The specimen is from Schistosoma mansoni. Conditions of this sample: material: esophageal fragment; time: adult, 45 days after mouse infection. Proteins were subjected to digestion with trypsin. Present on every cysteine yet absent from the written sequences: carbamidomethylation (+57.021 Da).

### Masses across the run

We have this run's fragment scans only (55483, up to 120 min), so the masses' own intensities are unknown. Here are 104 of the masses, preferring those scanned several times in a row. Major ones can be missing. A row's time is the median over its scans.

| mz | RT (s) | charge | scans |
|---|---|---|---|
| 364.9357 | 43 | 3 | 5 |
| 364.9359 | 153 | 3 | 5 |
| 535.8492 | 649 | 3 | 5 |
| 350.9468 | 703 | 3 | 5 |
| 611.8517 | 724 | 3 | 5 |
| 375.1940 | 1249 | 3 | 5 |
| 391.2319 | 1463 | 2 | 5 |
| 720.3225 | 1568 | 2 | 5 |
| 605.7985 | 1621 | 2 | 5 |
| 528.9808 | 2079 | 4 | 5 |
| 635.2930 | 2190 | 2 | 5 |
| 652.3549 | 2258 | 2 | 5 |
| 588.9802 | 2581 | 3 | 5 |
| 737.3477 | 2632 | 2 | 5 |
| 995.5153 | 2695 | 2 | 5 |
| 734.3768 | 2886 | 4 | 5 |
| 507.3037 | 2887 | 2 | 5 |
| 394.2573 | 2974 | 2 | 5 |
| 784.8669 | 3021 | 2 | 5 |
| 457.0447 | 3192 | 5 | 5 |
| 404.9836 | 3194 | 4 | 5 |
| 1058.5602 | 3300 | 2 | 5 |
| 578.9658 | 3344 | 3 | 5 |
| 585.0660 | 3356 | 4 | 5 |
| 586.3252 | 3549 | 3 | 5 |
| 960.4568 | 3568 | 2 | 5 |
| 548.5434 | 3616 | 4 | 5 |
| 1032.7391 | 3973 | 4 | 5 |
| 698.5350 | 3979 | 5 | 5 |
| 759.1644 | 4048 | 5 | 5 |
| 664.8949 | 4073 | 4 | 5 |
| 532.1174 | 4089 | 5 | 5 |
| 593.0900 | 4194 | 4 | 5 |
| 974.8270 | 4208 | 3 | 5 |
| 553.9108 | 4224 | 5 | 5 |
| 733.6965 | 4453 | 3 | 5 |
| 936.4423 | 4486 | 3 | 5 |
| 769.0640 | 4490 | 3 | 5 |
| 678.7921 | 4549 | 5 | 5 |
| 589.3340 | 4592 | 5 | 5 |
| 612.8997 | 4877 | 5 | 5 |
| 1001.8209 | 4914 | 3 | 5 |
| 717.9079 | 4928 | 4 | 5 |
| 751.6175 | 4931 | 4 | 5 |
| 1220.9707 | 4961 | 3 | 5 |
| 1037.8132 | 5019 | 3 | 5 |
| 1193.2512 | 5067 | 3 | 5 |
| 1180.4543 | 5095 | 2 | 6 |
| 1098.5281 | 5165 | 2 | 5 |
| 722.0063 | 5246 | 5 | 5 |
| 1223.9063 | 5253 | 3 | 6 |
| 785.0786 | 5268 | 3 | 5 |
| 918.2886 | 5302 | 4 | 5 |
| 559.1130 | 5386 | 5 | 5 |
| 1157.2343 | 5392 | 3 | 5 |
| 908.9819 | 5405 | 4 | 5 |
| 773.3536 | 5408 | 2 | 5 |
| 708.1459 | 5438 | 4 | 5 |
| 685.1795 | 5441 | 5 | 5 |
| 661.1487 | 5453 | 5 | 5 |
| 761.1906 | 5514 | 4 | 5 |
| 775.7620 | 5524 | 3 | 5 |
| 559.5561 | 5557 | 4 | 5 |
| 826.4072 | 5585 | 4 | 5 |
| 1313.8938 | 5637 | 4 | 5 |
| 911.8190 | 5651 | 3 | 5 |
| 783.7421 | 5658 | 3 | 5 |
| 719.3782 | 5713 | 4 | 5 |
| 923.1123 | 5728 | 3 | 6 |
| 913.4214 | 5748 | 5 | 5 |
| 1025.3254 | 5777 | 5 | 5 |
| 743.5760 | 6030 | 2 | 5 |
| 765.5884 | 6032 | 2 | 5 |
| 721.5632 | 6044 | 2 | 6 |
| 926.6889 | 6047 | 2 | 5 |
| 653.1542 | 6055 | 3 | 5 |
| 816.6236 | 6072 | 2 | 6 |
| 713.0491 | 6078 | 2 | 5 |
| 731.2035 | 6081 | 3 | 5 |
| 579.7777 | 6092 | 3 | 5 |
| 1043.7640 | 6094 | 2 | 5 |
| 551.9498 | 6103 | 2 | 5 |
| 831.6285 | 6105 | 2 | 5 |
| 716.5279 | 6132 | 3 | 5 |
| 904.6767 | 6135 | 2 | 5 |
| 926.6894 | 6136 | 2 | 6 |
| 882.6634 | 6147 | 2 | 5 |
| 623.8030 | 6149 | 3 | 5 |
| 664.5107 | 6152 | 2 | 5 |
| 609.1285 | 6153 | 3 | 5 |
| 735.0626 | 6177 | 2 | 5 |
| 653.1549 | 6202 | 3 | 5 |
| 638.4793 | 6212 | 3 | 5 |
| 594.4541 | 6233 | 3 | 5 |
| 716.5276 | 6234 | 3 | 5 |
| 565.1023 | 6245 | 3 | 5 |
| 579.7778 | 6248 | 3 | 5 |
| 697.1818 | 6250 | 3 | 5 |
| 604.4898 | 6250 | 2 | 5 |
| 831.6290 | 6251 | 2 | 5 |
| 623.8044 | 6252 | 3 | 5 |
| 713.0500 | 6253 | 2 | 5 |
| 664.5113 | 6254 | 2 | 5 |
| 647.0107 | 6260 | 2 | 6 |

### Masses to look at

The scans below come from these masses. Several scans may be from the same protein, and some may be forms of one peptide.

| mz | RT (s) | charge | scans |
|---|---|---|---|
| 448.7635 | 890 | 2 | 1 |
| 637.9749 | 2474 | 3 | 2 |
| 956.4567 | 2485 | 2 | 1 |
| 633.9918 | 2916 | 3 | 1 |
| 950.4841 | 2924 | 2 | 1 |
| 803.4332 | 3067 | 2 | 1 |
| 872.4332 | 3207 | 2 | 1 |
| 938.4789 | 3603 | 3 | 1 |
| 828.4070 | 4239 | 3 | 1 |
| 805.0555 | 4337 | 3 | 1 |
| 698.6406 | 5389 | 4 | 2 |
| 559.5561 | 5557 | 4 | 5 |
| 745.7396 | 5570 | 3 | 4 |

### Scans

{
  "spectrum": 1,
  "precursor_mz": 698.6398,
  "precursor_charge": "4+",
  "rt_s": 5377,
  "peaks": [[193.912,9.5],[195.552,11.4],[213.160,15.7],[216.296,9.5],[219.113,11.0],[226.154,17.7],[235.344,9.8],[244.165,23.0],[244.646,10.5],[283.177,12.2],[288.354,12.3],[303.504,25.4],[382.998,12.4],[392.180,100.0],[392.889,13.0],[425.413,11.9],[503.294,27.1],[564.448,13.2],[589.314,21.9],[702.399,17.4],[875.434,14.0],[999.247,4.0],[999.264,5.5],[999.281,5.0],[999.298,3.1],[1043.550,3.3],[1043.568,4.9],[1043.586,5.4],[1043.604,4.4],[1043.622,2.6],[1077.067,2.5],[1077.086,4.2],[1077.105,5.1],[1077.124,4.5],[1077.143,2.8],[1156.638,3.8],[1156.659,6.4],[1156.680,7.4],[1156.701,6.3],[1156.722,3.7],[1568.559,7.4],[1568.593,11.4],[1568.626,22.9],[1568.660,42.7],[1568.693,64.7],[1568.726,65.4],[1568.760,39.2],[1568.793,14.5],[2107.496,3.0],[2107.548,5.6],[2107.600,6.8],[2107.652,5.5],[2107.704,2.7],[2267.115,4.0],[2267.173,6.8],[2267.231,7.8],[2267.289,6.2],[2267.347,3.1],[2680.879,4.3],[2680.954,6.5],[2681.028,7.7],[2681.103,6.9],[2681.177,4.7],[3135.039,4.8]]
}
Matches:
1. LVTSRGPGTAFAFAMKLVELLCGKPK	tentative
Ions assigned: 213.16 is b_2, 226.15 is y_2-H2O, 244.17 is y_2, 589.31 is y_5, 702.40 is y_6, 1043.59 is y_9, 1156.68 is y_10

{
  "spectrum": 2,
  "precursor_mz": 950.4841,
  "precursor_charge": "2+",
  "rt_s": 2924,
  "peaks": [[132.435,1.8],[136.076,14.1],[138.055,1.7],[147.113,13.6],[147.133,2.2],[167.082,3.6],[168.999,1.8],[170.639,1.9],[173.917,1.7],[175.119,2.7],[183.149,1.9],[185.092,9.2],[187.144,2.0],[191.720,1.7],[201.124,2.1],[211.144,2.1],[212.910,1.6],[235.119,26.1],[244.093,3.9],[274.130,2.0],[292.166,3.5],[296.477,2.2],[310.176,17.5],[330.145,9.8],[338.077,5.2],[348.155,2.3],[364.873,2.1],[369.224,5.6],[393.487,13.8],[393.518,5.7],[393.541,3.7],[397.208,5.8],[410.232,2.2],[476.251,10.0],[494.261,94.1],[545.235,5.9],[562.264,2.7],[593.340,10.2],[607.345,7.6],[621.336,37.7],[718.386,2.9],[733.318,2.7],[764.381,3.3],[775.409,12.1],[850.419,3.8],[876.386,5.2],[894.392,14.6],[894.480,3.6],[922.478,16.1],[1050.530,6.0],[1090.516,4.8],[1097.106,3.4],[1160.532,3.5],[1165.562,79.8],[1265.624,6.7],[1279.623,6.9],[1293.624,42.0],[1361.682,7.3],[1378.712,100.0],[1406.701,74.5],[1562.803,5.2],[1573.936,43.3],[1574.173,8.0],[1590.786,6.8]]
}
Matches:
1. RLTSYPGFQDQLPSYK	firm
Ions assigned: 136.08 is imm(Y), 147.11 is y_1, 167.08 is internal-PS-H2O, 183.15 is internal-LP-CO, 185.09 is internal-PS, 211.14 is internal-LP, 244.09 is internal-QD, 292.17 is y_2-H2O, 310.18 is y_2, 330.15 is internal-SYP-H2O, 348.16 is internal-SYP, 397.21 is y_3, 476.25 is y_4-H2O, 494.26 is y_4, 545.24 is internal-PGFQD, 593.34 is a_5, 607.35 is y_5, 621.34 is b_5, 718.39 is b_6, 775.41 is b_7, 894.48 is a_8, 922.48 is b_8, 1050.53 is b_9, 1165.56 is b_10, 1265.62 is a_11, 1279.62 is y_11, 1293.62 is b_11, 1378.71 is a_12, 1406.70 is b_12, 1562.80 is a_14, 1590.79 is b_14

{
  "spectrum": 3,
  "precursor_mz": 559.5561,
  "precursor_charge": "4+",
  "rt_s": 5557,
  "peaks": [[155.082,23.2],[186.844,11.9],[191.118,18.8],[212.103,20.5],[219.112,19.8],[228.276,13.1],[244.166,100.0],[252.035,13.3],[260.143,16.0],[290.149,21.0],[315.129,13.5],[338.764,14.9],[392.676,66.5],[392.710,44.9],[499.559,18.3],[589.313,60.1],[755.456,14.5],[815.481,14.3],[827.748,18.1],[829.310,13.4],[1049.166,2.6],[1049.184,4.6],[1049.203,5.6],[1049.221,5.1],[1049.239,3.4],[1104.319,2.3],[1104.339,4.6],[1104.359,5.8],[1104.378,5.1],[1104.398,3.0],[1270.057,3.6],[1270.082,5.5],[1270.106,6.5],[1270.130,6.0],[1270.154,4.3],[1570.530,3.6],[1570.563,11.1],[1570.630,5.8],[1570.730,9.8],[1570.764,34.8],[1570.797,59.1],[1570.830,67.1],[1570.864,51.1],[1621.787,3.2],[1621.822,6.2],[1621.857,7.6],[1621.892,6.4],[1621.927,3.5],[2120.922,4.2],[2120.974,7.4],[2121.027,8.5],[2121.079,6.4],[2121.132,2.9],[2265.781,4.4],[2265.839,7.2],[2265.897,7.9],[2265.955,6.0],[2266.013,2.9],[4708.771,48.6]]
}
Matches:
1. GPGTAFAFAMKLVELLCGKPK	good
Ions assigned: 155.08 is b_2, 212.10 is b_3, 244.17 is y_2, 290.15 is internal-AFA, 589.31 is y_5, 815.48 is y_7

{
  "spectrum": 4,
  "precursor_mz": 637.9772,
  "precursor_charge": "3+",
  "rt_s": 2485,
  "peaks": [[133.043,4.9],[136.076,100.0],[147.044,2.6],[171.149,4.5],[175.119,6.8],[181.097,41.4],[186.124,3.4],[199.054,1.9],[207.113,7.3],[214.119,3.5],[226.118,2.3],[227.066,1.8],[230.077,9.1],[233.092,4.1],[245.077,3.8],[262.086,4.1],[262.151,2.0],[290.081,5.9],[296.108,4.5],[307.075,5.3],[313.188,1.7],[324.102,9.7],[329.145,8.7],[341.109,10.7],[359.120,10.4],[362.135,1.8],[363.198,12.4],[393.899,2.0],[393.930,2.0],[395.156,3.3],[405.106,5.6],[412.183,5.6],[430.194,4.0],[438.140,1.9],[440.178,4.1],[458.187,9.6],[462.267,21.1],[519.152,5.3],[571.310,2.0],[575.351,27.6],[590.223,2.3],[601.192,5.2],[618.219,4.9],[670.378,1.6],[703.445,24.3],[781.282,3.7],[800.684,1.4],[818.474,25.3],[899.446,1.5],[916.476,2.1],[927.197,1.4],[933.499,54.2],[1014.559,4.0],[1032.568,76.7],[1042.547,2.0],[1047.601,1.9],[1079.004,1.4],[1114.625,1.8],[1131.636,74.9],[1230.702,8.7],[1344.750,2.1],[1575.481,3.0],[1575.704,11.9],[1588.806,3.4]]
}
Matches:
1. YCEDNVVVDDKLVTSR	firm
Ions assigned: 133.04 is imm(C(cam)), 136.08 is imm(Y), 175.12 is y_1, 186.12 is internal-NV-CO, 214.12 is internal-NV, 227.07 is internal-ED-H2O, 230.08 is internal-DN, 245.08 is internal-ED, 262.09 is internal-CE-CO, 262.15 is y_2, 290.08 is internal-CE, 296.11 is a_2, 313.19 is internal-NVV, 324.10 is b_2, 329.15 is internal-DNV, 341.11 is internal-EDN-H2O, 359.12 is internal-EDN, 363.20 is y_3, 405.11 is internal-CED, 458.19 is internal-EDNV, 462.27 is y_4, 519.15 is internal-CEDN, 575.35 is y_5, 703.45 is y_6, 781.28 is b_6, 818.47 is y_7, 916.48 is y_8-NH3, 933.50 is y_8, 1014.56 is y_9-H2O, 1032.57 is y_9, 1131.64 is y_10, 1230.70 is y_11, 1344.75 is y_12, 1588.81 is y_14

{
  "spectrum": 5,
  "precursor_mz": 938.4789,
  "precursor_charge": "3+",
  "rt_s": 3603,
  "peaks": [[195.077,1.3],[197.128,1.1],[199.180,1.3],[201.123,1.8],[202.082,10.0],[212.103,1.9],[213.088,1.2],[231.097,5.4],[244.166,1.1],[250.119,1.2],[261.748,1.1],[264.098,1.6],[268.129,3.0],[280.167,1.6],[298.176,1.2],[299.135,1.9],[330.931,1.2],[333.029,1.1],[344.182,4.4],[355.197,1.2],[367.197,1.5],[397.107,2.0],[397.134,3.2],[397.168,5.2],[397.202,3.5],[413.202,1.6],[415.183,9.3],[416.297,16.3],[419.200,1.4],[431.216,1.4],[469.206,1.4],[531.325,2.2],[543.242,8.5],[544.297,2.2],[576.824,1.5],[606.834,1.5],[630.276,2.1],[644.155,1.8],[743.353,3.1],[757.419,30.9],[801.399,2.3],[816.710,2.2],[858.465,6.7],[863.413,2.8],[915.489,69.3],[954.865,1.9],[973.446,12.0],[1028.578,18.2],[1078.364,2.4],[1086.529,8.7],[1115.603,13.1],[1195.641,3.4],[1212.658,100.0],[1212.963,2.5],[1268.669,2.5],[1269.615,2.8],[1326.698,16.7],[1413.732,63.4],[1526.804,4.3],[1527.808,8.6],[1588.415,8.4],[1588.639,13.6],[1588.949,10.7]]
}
Matches:
1. NSPSTEQSLTELISNPSIGTPEDKLR	firm
Ions assigned: 201.12 is internal-SL, 202.08 is b_2, 212.10 is internal-NP, 213.09 is internal-TE-H2O, 231.10 is internal-TE, 280.17 is internal-PSI-H2O, 298.18 is internal-PSI, 299.14 is b_3, 344.18 is internal-LTE, 355.20 is internal-PSIG, 415.18 is internal-PSTE, 416.30 is y_3, 431.22 is internal-SLTE, 469.21 is b_5-H2O, 531.33 is y_4, 543.24 is internal-PSTEQ, 606.83 is y_11²⁺, 630.28 is internal-PSTEQS, 757.42 is y_6, 858.47 is y_7, 915.49 is y_8, 1028.58 is y_9, 1115.60 is y_10, 1195.64 is y_11-NH3, 1212.66 is y_11, 1326.70 is y_12, 1413.73 is y_13, 1526.80 is y_14

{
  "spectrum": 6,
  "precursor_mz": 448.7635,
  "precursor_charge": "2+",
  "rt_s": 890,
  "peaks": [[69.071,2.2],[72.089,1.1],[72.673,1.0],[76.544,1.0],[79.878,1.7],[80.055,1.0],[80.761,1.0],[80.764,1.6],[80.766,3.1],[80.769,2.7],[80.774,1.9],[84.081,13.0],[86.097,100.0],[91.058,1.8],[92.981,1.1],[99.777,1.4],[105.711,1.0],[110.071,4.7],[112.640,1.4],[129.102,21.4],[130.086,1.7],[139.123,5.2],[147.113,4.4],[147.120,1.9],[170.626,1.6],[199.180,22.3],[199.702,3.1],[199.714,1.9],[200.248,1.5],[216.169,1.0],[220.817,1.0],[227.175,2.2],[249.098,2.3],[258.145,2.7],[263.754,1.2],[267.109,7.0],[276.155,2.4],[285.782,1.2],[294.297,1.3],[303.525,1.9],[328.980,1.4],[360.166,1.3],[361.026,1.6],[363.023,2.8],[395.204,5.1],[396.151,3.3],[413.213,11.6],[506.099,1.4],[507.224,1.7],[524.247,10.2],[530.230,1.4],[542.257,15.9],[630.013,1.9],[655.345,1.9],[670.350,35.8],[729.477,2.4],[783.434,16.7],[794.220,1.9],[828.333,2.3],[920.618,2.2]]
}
Matches:
1. ILKEHEK	good
2. IIKEHEK	speculative
Ions assigned, assuming the first: 84.08 is imm(K-NH3), 86.10 is imm(L/I), 110.07 is imm(H), 129.10 is y_1-H2O, 130.09 is y_1-NH3, 147.11 is y_1, 199.18 is a_2, 227.18 is b_2, 249.10 is internal-EH-H2O, 258.15 is y_2-H2O, 267.11 is internal-EH, 276.16 is y_2, 395.20 is y_3-H2O, 396.15 is internal-EHE, 413.21 is y_3, 524.25 is y_4-H2O, 542.26 is y_4, 670.35 is y_5, 783.43 is y_6

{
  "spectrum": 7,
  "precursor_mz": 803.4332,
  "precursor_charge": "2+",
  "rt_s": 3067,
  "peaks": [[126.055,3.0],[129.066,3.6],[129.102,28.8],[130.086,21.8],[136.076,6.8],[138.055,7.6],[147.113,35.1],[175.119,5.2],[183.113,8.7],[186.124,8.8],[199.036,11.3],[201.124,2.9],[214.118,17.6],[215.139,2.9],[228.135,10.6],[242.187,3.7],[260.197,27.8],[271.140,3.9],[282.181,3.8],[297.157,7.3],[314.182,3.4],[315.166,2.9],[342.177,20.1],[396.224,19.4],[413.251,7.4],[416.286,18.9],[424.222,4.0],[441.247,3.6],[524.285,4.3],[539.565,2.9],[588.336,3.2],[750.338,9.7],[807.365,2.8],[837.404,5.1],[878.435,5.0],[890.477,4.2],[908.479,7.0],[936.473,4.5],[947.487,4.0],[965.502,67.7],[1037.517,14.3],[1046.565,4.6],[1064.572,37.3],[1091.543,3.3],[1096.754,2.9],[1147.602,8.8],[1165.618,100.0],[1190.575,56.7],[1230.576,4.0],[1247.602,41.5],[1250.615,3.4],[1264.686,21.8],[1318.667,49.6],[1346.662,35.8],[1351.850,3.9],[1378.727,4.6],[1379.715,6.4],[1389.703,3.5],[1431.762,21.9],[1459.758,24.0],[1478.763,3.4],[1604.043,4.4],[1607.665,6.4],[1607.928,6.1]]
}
Matches:
1. AGVNVTVGGLQGDGVLK, carrying a sodium ion in place of a proton (+21.982 Da) at an undetermined site	good
Ions assigned: 129.07 is b_2, 129.10 is y_1-H2O, 130.09 is y_1-NH3, 147.11 is y_1, 183.11 is internal-VT-H2O, 186.12 is internal-VN-CO, 201.12 is internal-VT, 214.12 is internal-VN, 228.14 is b_3, 242.19 is y_2-H2O, 260.20 is y_2, 271.14 is internal-GVN, 297.16 is internal-NVT-H2O, 314.18 is a_4, 315.17 is internal-NVT, 342.18 is b_4, 413.25 is a_5, 416.29 is y_4, 424.22 is b_5-NH3, 441.25 is b_5, 524.29 is b_6-H2O, 890.48 is y_9-H2O, 908.48 is y_9, 947.49 is y_10-H2O, 965.50 is y_10, 1046.57 is y_11-H2O, 1064.57 is y_11, 1147.60 is y_12-H2O, 1165.62 is y_12, 1190.58 is b_13, 1230.58 is b_14-NH3, 1247.60 is b_14, 1264.69 is y_13, 1318.67 is a_15, 1346.66 is b_15, 1378.73 is y_14, 1431.76 is a_16, 1459.76 is b_16

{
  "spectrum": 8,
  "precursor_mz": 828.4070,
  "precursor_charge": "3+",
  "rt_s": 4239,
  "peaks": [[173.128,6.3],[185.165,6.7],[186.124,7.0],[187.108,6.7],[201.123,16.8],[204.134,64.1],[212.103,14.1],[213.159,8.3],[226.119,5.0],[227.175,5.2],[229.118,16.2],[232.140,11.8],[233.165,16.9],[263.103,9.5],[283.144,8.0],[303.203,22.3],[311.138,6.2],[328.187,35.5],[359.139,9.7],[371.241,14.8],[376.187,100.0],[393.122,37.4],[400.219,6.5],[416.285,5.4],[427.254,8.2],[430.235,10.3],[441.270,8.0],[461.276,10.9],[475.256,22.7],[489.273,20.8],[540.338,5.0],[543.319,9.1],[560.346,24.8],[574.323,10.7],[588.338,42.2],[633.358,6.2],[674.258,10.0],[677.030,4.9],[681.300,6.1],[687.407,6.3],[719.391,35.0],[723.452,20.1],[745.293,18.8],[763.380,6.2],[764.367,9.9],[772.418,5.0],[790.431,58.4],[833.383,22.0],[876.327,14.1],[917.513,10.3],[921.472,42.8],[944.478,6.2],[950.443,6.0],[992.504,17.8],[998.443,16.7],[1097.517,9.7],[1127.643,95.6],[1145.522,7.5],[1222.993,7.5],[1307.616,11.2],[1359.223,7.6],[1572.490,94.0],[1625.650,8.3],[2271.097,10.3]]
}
Matches:
1. LFDLVVMPGGM[Oxidation]GGSNAMASSELVGK	good
Ions assigned: 185.17 is internal-LV-CO, 186.12 is y_2-H2O, 187.11 is y_2-NH3, 201.12 is internal-DL-CO, 204.13 is y_2, 212.10 is internal-PGG, 213.16 is internal-LV, 229.12 is internal-DL, 233.17 is a_2, 263.10 is internal-FD, 303.20 is y_3, 328.19 is internal-DLV, 359.14 is internal-PGGM[Oxidation], 376.19 is b_3, 416.29 is y_4, 427.25 is internal-DLVV, 461.28 is a_4, 475.26 is internal-FDLV, 489.27 is b_4, 560.35 is a_5, 588.34 is b_5, 687.41 is b_6, 719.39 is y_7, 772.42 is y_8-H2O, 790.43 is y_8, 833.38 is y_18²⁺, 921.47 is y_9, 992.50 is y_10, 1307.62 is y_14

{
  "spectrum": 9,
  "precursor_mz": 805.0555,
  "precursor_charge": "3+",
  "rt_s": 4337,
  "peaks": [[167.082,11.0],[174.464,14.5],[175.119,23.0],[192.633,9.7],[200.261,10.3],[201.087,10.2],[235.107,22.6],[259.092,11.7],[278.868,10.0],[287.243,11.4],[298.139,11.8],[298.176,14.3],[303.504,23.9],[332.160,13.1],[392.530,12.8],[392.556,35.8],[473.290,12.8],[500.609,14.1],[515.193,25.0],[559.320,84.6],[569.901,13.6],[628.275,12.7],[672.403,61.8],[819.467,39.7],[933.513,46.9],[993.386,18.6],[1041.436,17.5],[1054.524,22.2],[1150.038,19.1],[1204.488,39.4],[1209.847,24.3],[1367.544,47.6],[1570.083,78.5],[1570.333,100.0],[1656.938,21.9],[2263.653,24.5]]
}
Matches:
1. DFEAGRYDSYYLNFISPISR	good
Ions assigned: 175.12 is y_1, 235.11 is a_2, 298.18 is internal-ISP, 559.32 is y_5, 672.40 is y_6, 819.47 is y_7, 933.51 is y_8, 1041.44 is b_9, 1204.49 is b_10, 1367.54 is b_11

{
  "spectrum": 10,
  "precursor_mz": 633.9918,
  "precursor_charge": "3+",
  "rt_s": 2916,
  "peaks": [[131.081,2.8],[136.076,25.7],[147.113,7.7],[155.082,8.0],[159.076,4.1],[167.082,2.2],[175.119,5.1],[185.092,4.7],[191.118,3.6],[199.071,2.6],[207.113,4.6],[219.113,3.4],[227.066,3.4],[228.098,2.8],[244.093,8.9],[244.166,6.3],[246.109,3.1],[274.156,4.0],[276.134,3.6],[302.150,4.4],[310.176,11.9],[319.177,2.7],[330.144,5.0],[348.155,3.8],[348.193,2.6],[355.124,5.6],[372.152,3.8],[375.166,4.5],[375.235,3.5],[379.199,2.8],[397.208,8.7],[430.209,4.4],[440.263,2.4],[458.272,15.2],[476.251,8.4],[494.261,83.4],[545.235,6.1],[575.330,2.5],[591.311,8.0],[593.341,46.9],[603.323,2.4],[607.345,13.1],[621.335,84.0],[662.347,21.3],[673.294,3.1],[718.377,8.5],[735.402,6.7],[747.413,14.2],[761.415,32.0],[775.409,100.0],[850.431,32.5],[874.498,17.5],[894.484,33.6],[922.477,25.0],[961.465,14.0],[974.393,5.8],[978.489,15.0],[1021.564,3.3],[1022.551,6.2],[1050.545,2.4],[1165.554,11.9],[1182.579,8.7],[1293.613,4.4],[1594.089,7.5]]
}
Same neutral mass as scan 2, in a different charge state and at about the same time. The peaks in common include scan 2's b_9, b_10, b_11, y_1, y_2, y_3, y_4 and y_5.
Matches:
1. RLTSYPGFQDQLPSYK	firm
Ions assigned: 136.08 is imm(Y), 147.11 is y_1, 155.08 is internal-PG, 167.08 is internal-PS-H2O, 185.09 is internal-PS, 244.09 is internal-QD, 276.13 is internal-FQ, 302.15 is internal-PGF, 310.18 is y_2, 330.14 is internal-SYP-H2O, 348.16 is internal-SYP, 372.15 is internal-QDQ, 379.20 is y_3-H2O, 397.21 is y_3, 430.21 is internal-PGFQ, 440.26 is b_4-H2O, 458.27 is b_4, 476.25 is y_4-H2O, 494.26 is y_4, 545.24 is internal-PGFQD, 593.34 is a_5, 603.32 is b_5-H2O, 607.35 is y_5, 621.34 is b_5, 673.29 is internal-PGFQDQ, 735.40 is y_6, 747.41 is a_7, 775.41 is b_7, 850.43 is y_7, 894.48 is a_8, 922.48 is b_8, 961.47 is y_8-NH3, 978.49 is y_8, 1050.55 is b_9, 1165.55 is b_10, 1182.58 is y_10, 1293.61 is b_11

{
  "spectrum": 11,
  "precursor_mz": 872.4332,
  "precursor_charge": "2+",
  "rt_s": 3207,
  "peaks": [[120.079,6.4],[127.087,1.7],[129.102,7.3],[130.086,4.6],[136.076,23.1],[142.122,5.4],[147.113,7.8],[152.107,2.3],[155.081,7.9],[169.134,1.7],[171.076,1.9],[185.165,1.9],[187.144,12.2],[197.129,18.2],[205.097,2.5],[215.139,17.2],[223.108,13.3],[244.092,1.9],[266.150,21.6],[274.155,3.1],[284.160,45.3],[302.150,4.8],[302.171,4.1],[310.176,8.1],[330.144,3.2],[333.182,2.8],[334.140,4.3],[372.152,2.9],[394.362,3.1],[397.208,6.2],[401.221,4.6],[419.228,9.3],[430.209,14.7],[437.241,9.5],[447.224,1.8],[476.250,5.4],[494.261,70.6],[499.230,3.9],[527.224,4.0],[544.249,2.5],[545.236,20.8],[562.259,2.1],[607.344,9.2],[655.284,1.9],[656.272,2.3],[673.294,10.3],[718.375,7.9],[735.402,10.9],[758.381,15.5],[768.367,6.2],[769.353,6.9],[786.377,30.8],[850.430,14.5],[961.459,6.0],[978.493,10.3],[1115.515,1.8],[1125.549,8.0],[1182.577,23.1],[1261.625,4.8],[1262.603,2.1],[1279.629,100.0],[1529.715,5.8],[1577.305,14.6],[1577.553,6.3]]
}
Compared with scan 10, the neutral mass is about 156.10 Da lighter. The peaks in common include scan 10's y_2, y_3, y_4, y_5, y_6, y_7, y_8 and y_10. Shifted by that mass: scan 10's b_4 to 302.17 (b_3 here).
Matches:
1. LTSYPGFQDQLPSYK	firm
Ions assigned: 120.08 is imm(F), 127.09 is internal-PG-CO, 129.10 is y_1-H2O, 130.09 is y_1-NH3, 136.08 is imm(Y), 147.11 is y_1, 155.08 is internal-PG, 187.14 is a_2, 197.13 is b_2-H2O, 205.10 is internal-GF, 215.14 is b_2, 244.09 is internal-QD, 284.16 is b_3-H2O, 302.15 is internal-PGF, 302.17 is b_3, 310.18 is y_2, 372.15 is internal-QDQ, 397.21 is y_3, 430.21 is internal-PGFQ, 447.22 is b_4-H2O, 476.25 is y_4-H2O, 494.26 is y_4, 545.24 is internal-PGFQD, 607.34 is y_5, 673.29 is internal-PGFQDQ, 718.38 is y_6-NH3, 735.40 is y_6, 850.43 is y_7, 961.46 is y_8-NH3, 978.49 is y_8, 1125.55 is y_9, 1182.58 is y_10, 1261.63 is y_11-H2O, 1262.60 is y_11-NH3, 1279.63 is y_11, 1529.72 is y_13

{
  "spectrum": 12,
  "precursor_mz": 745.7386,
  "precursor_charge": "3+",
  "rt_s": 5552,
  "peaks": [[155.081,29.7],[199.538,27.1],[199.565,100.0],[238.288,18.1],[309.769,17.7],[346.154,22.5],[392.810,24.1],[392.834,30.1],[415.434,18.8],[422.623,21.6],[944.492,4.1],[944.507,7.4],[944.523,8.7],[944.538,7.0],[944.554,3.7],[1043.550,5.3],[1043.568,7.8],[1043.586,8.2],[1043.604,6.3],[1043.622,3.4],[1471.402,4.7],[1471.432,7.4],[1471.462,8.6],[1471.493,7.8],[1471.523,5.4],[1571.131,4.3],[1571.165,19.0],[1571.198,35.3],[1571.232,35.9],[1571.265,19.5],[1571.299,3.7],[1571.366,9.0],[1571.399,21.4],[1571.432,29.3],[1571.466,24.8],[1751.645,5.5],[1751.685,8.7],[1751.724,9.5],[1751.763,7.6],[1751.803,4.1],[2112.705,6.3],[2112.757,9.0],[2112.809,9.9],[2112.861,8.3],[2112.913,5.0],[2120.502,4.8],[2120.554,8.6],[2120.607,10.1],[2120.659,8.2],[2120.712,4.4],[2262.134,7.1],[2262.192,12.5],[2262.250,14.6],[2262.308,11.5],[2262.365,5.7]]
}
Matches:
1. GPGTAFAFAMKLVELLCGKPK	tentative
Ions assigned: 155.08 is b_2, 944.52 is y_8, 1043.59 is y_9

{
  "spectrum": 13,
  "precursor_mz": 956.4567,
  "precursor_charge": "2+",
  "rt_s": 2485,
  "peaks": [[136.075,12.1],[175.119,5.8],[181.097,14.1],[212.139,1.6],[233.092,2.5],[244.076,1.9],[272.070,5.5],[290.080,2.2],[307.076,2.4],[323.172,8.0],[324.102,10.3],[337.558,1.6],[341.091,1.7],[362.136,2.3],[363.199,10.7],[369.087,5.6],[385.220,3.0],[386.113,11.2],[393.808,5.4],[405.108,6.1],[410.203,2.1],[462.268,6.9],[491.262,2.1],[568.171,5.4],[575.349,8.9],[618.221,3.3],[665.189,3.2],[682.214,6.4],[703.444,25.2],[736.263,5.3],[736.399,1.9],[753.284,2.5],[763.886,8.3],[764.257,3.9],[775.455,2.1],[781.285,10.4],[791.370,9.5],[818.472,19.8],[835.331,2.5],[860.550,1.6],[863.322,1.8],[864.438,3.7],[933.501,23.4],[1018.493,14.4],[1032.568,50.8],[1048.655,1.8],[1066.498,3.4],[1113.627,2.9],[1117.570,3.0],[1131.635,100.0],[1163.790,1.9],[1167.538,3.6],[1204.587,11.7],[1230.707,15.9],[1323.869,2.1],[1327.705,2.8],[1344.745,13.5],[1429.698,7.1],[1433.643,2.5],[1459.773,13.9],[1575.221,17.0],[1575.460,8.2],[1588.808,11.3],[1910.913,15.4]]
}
Same neutral mass as scan 4, in a different charge state and at about the same time. Shared peaks include scan 4's y_6, y_7, y_8, y_9, y_10, y_11, y_12 and y_14.
Matches:
1. YCEDNVVVDDKLVTSR	firm
Ions assigned: 136.08 is imm(Y), 175.12 is y_1, 272.07 is internal-CE-H2O, 290.08 is internal-CE, 324.10 is b_2, 363.20 is y_3, 405.11 is internal-CED, 462.27 is y_4, 568.17 is b_4, 575.35 is y_5, 665.19 is b_5-NH3, 682.21 is b_5, 703.44 is y_6, 753.28 is a_6, 764.26 is b_6-NH3, 781.29 is b_6, 818.47 is y_7, 863.32 is b_7-NH3, 933.50 is y_8, 1032.57 is y_9, 1113.63 is y_10-H2O, 1131.64 is y_10, 1230.71 is y_11, 1344.75 is y_12, 1459.77 is y_13, 1588.81 is y_14

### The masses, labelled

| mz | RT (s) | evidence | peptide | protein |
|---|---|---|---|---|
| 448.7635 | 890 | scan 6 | ILKEHEK | Family C56 non-peptidase homologue (C56 family) (G4VDR4) |
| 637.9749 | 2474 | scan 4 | YCEDNVVVDDKLVTSR | Family C56 non-peptidase homologue (C56 family) (G4VDR4) |
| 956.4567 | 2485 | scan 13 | YCEDNVVVDDKLVTSR | Family C56 non-peptidase homologue (C56 family) (G4VDR4) |
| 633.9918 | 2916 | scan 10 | RLTSYPGFQDQLPSYK | Family C56 non-peptidase homologue (C56 family) (G4VDR4) |
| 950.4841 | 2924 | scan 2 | RLTSYPGFQDQLPSYK | Family C56 non-peptidase homologue (C56 family) (G4VDR4) |
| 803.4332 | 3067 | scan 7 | AGVNVTVGGLQGDGVLK with a sodium ion in place of a proton (+21.982 Da) (unlocalised) | Family C56 non-peptidase homologue (C56 family) (G4VDR4) |
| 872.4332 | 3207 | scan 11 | LTSYPGFQDQLPSYK | Family C56 non-peptidase homologue (C56 family) (G4VDR4) |
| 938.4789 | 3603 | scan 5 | NSPSTEQSLTELISNPSIGTPEDKLR | Sly1-related (A0A3Q0KII1) |
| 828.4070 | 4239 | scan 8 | LFDLVVMPGGM[Oxidation]GGSNAMASSELVGK | Family C56 non-peptidase homologue (C56 family) (G4VDR4) |
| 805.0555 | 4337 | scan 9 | DFEAGRYDSYYLNFISPISR | Sly1-related (A0A3Q0KII1) |
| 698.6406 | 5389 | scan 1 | LVTSRGPGTAFAFAMKLVELLCGKPK (uncertain) | Family C56 non-peptidase homologue (C56 family) (G4VDR4), if the peptide is right |
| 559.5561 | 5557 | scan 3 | GPGTAFAFAMKLVELLCGKPK | Family C56 non-peptidase homologue (C56 family) (G4VDR4) |
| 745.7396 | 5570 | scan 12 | GPGTAFAFAMKLVELLCGKPK (uncertain) | Family C56 non-peptidase homologue (C56 family) (G4VDR4), if the peptide is right |

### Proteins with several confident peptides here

- Scans 2, 3, 4, 6, 7, 8, 10, 11 and 13: 7 peptides of Family C56 non-peptidase homologue (C56 family) (G4VDR4). These scans cover residues 28-44, 64-95 and 120-172 of its 184 residues. Scans 1 and 12 may belong here too.
- Scans 5 and 9: 2 peptides of Sly1-related (A0A3Q0KII1). These scans cover residues 78-97 and 452-477 of its 741 residues.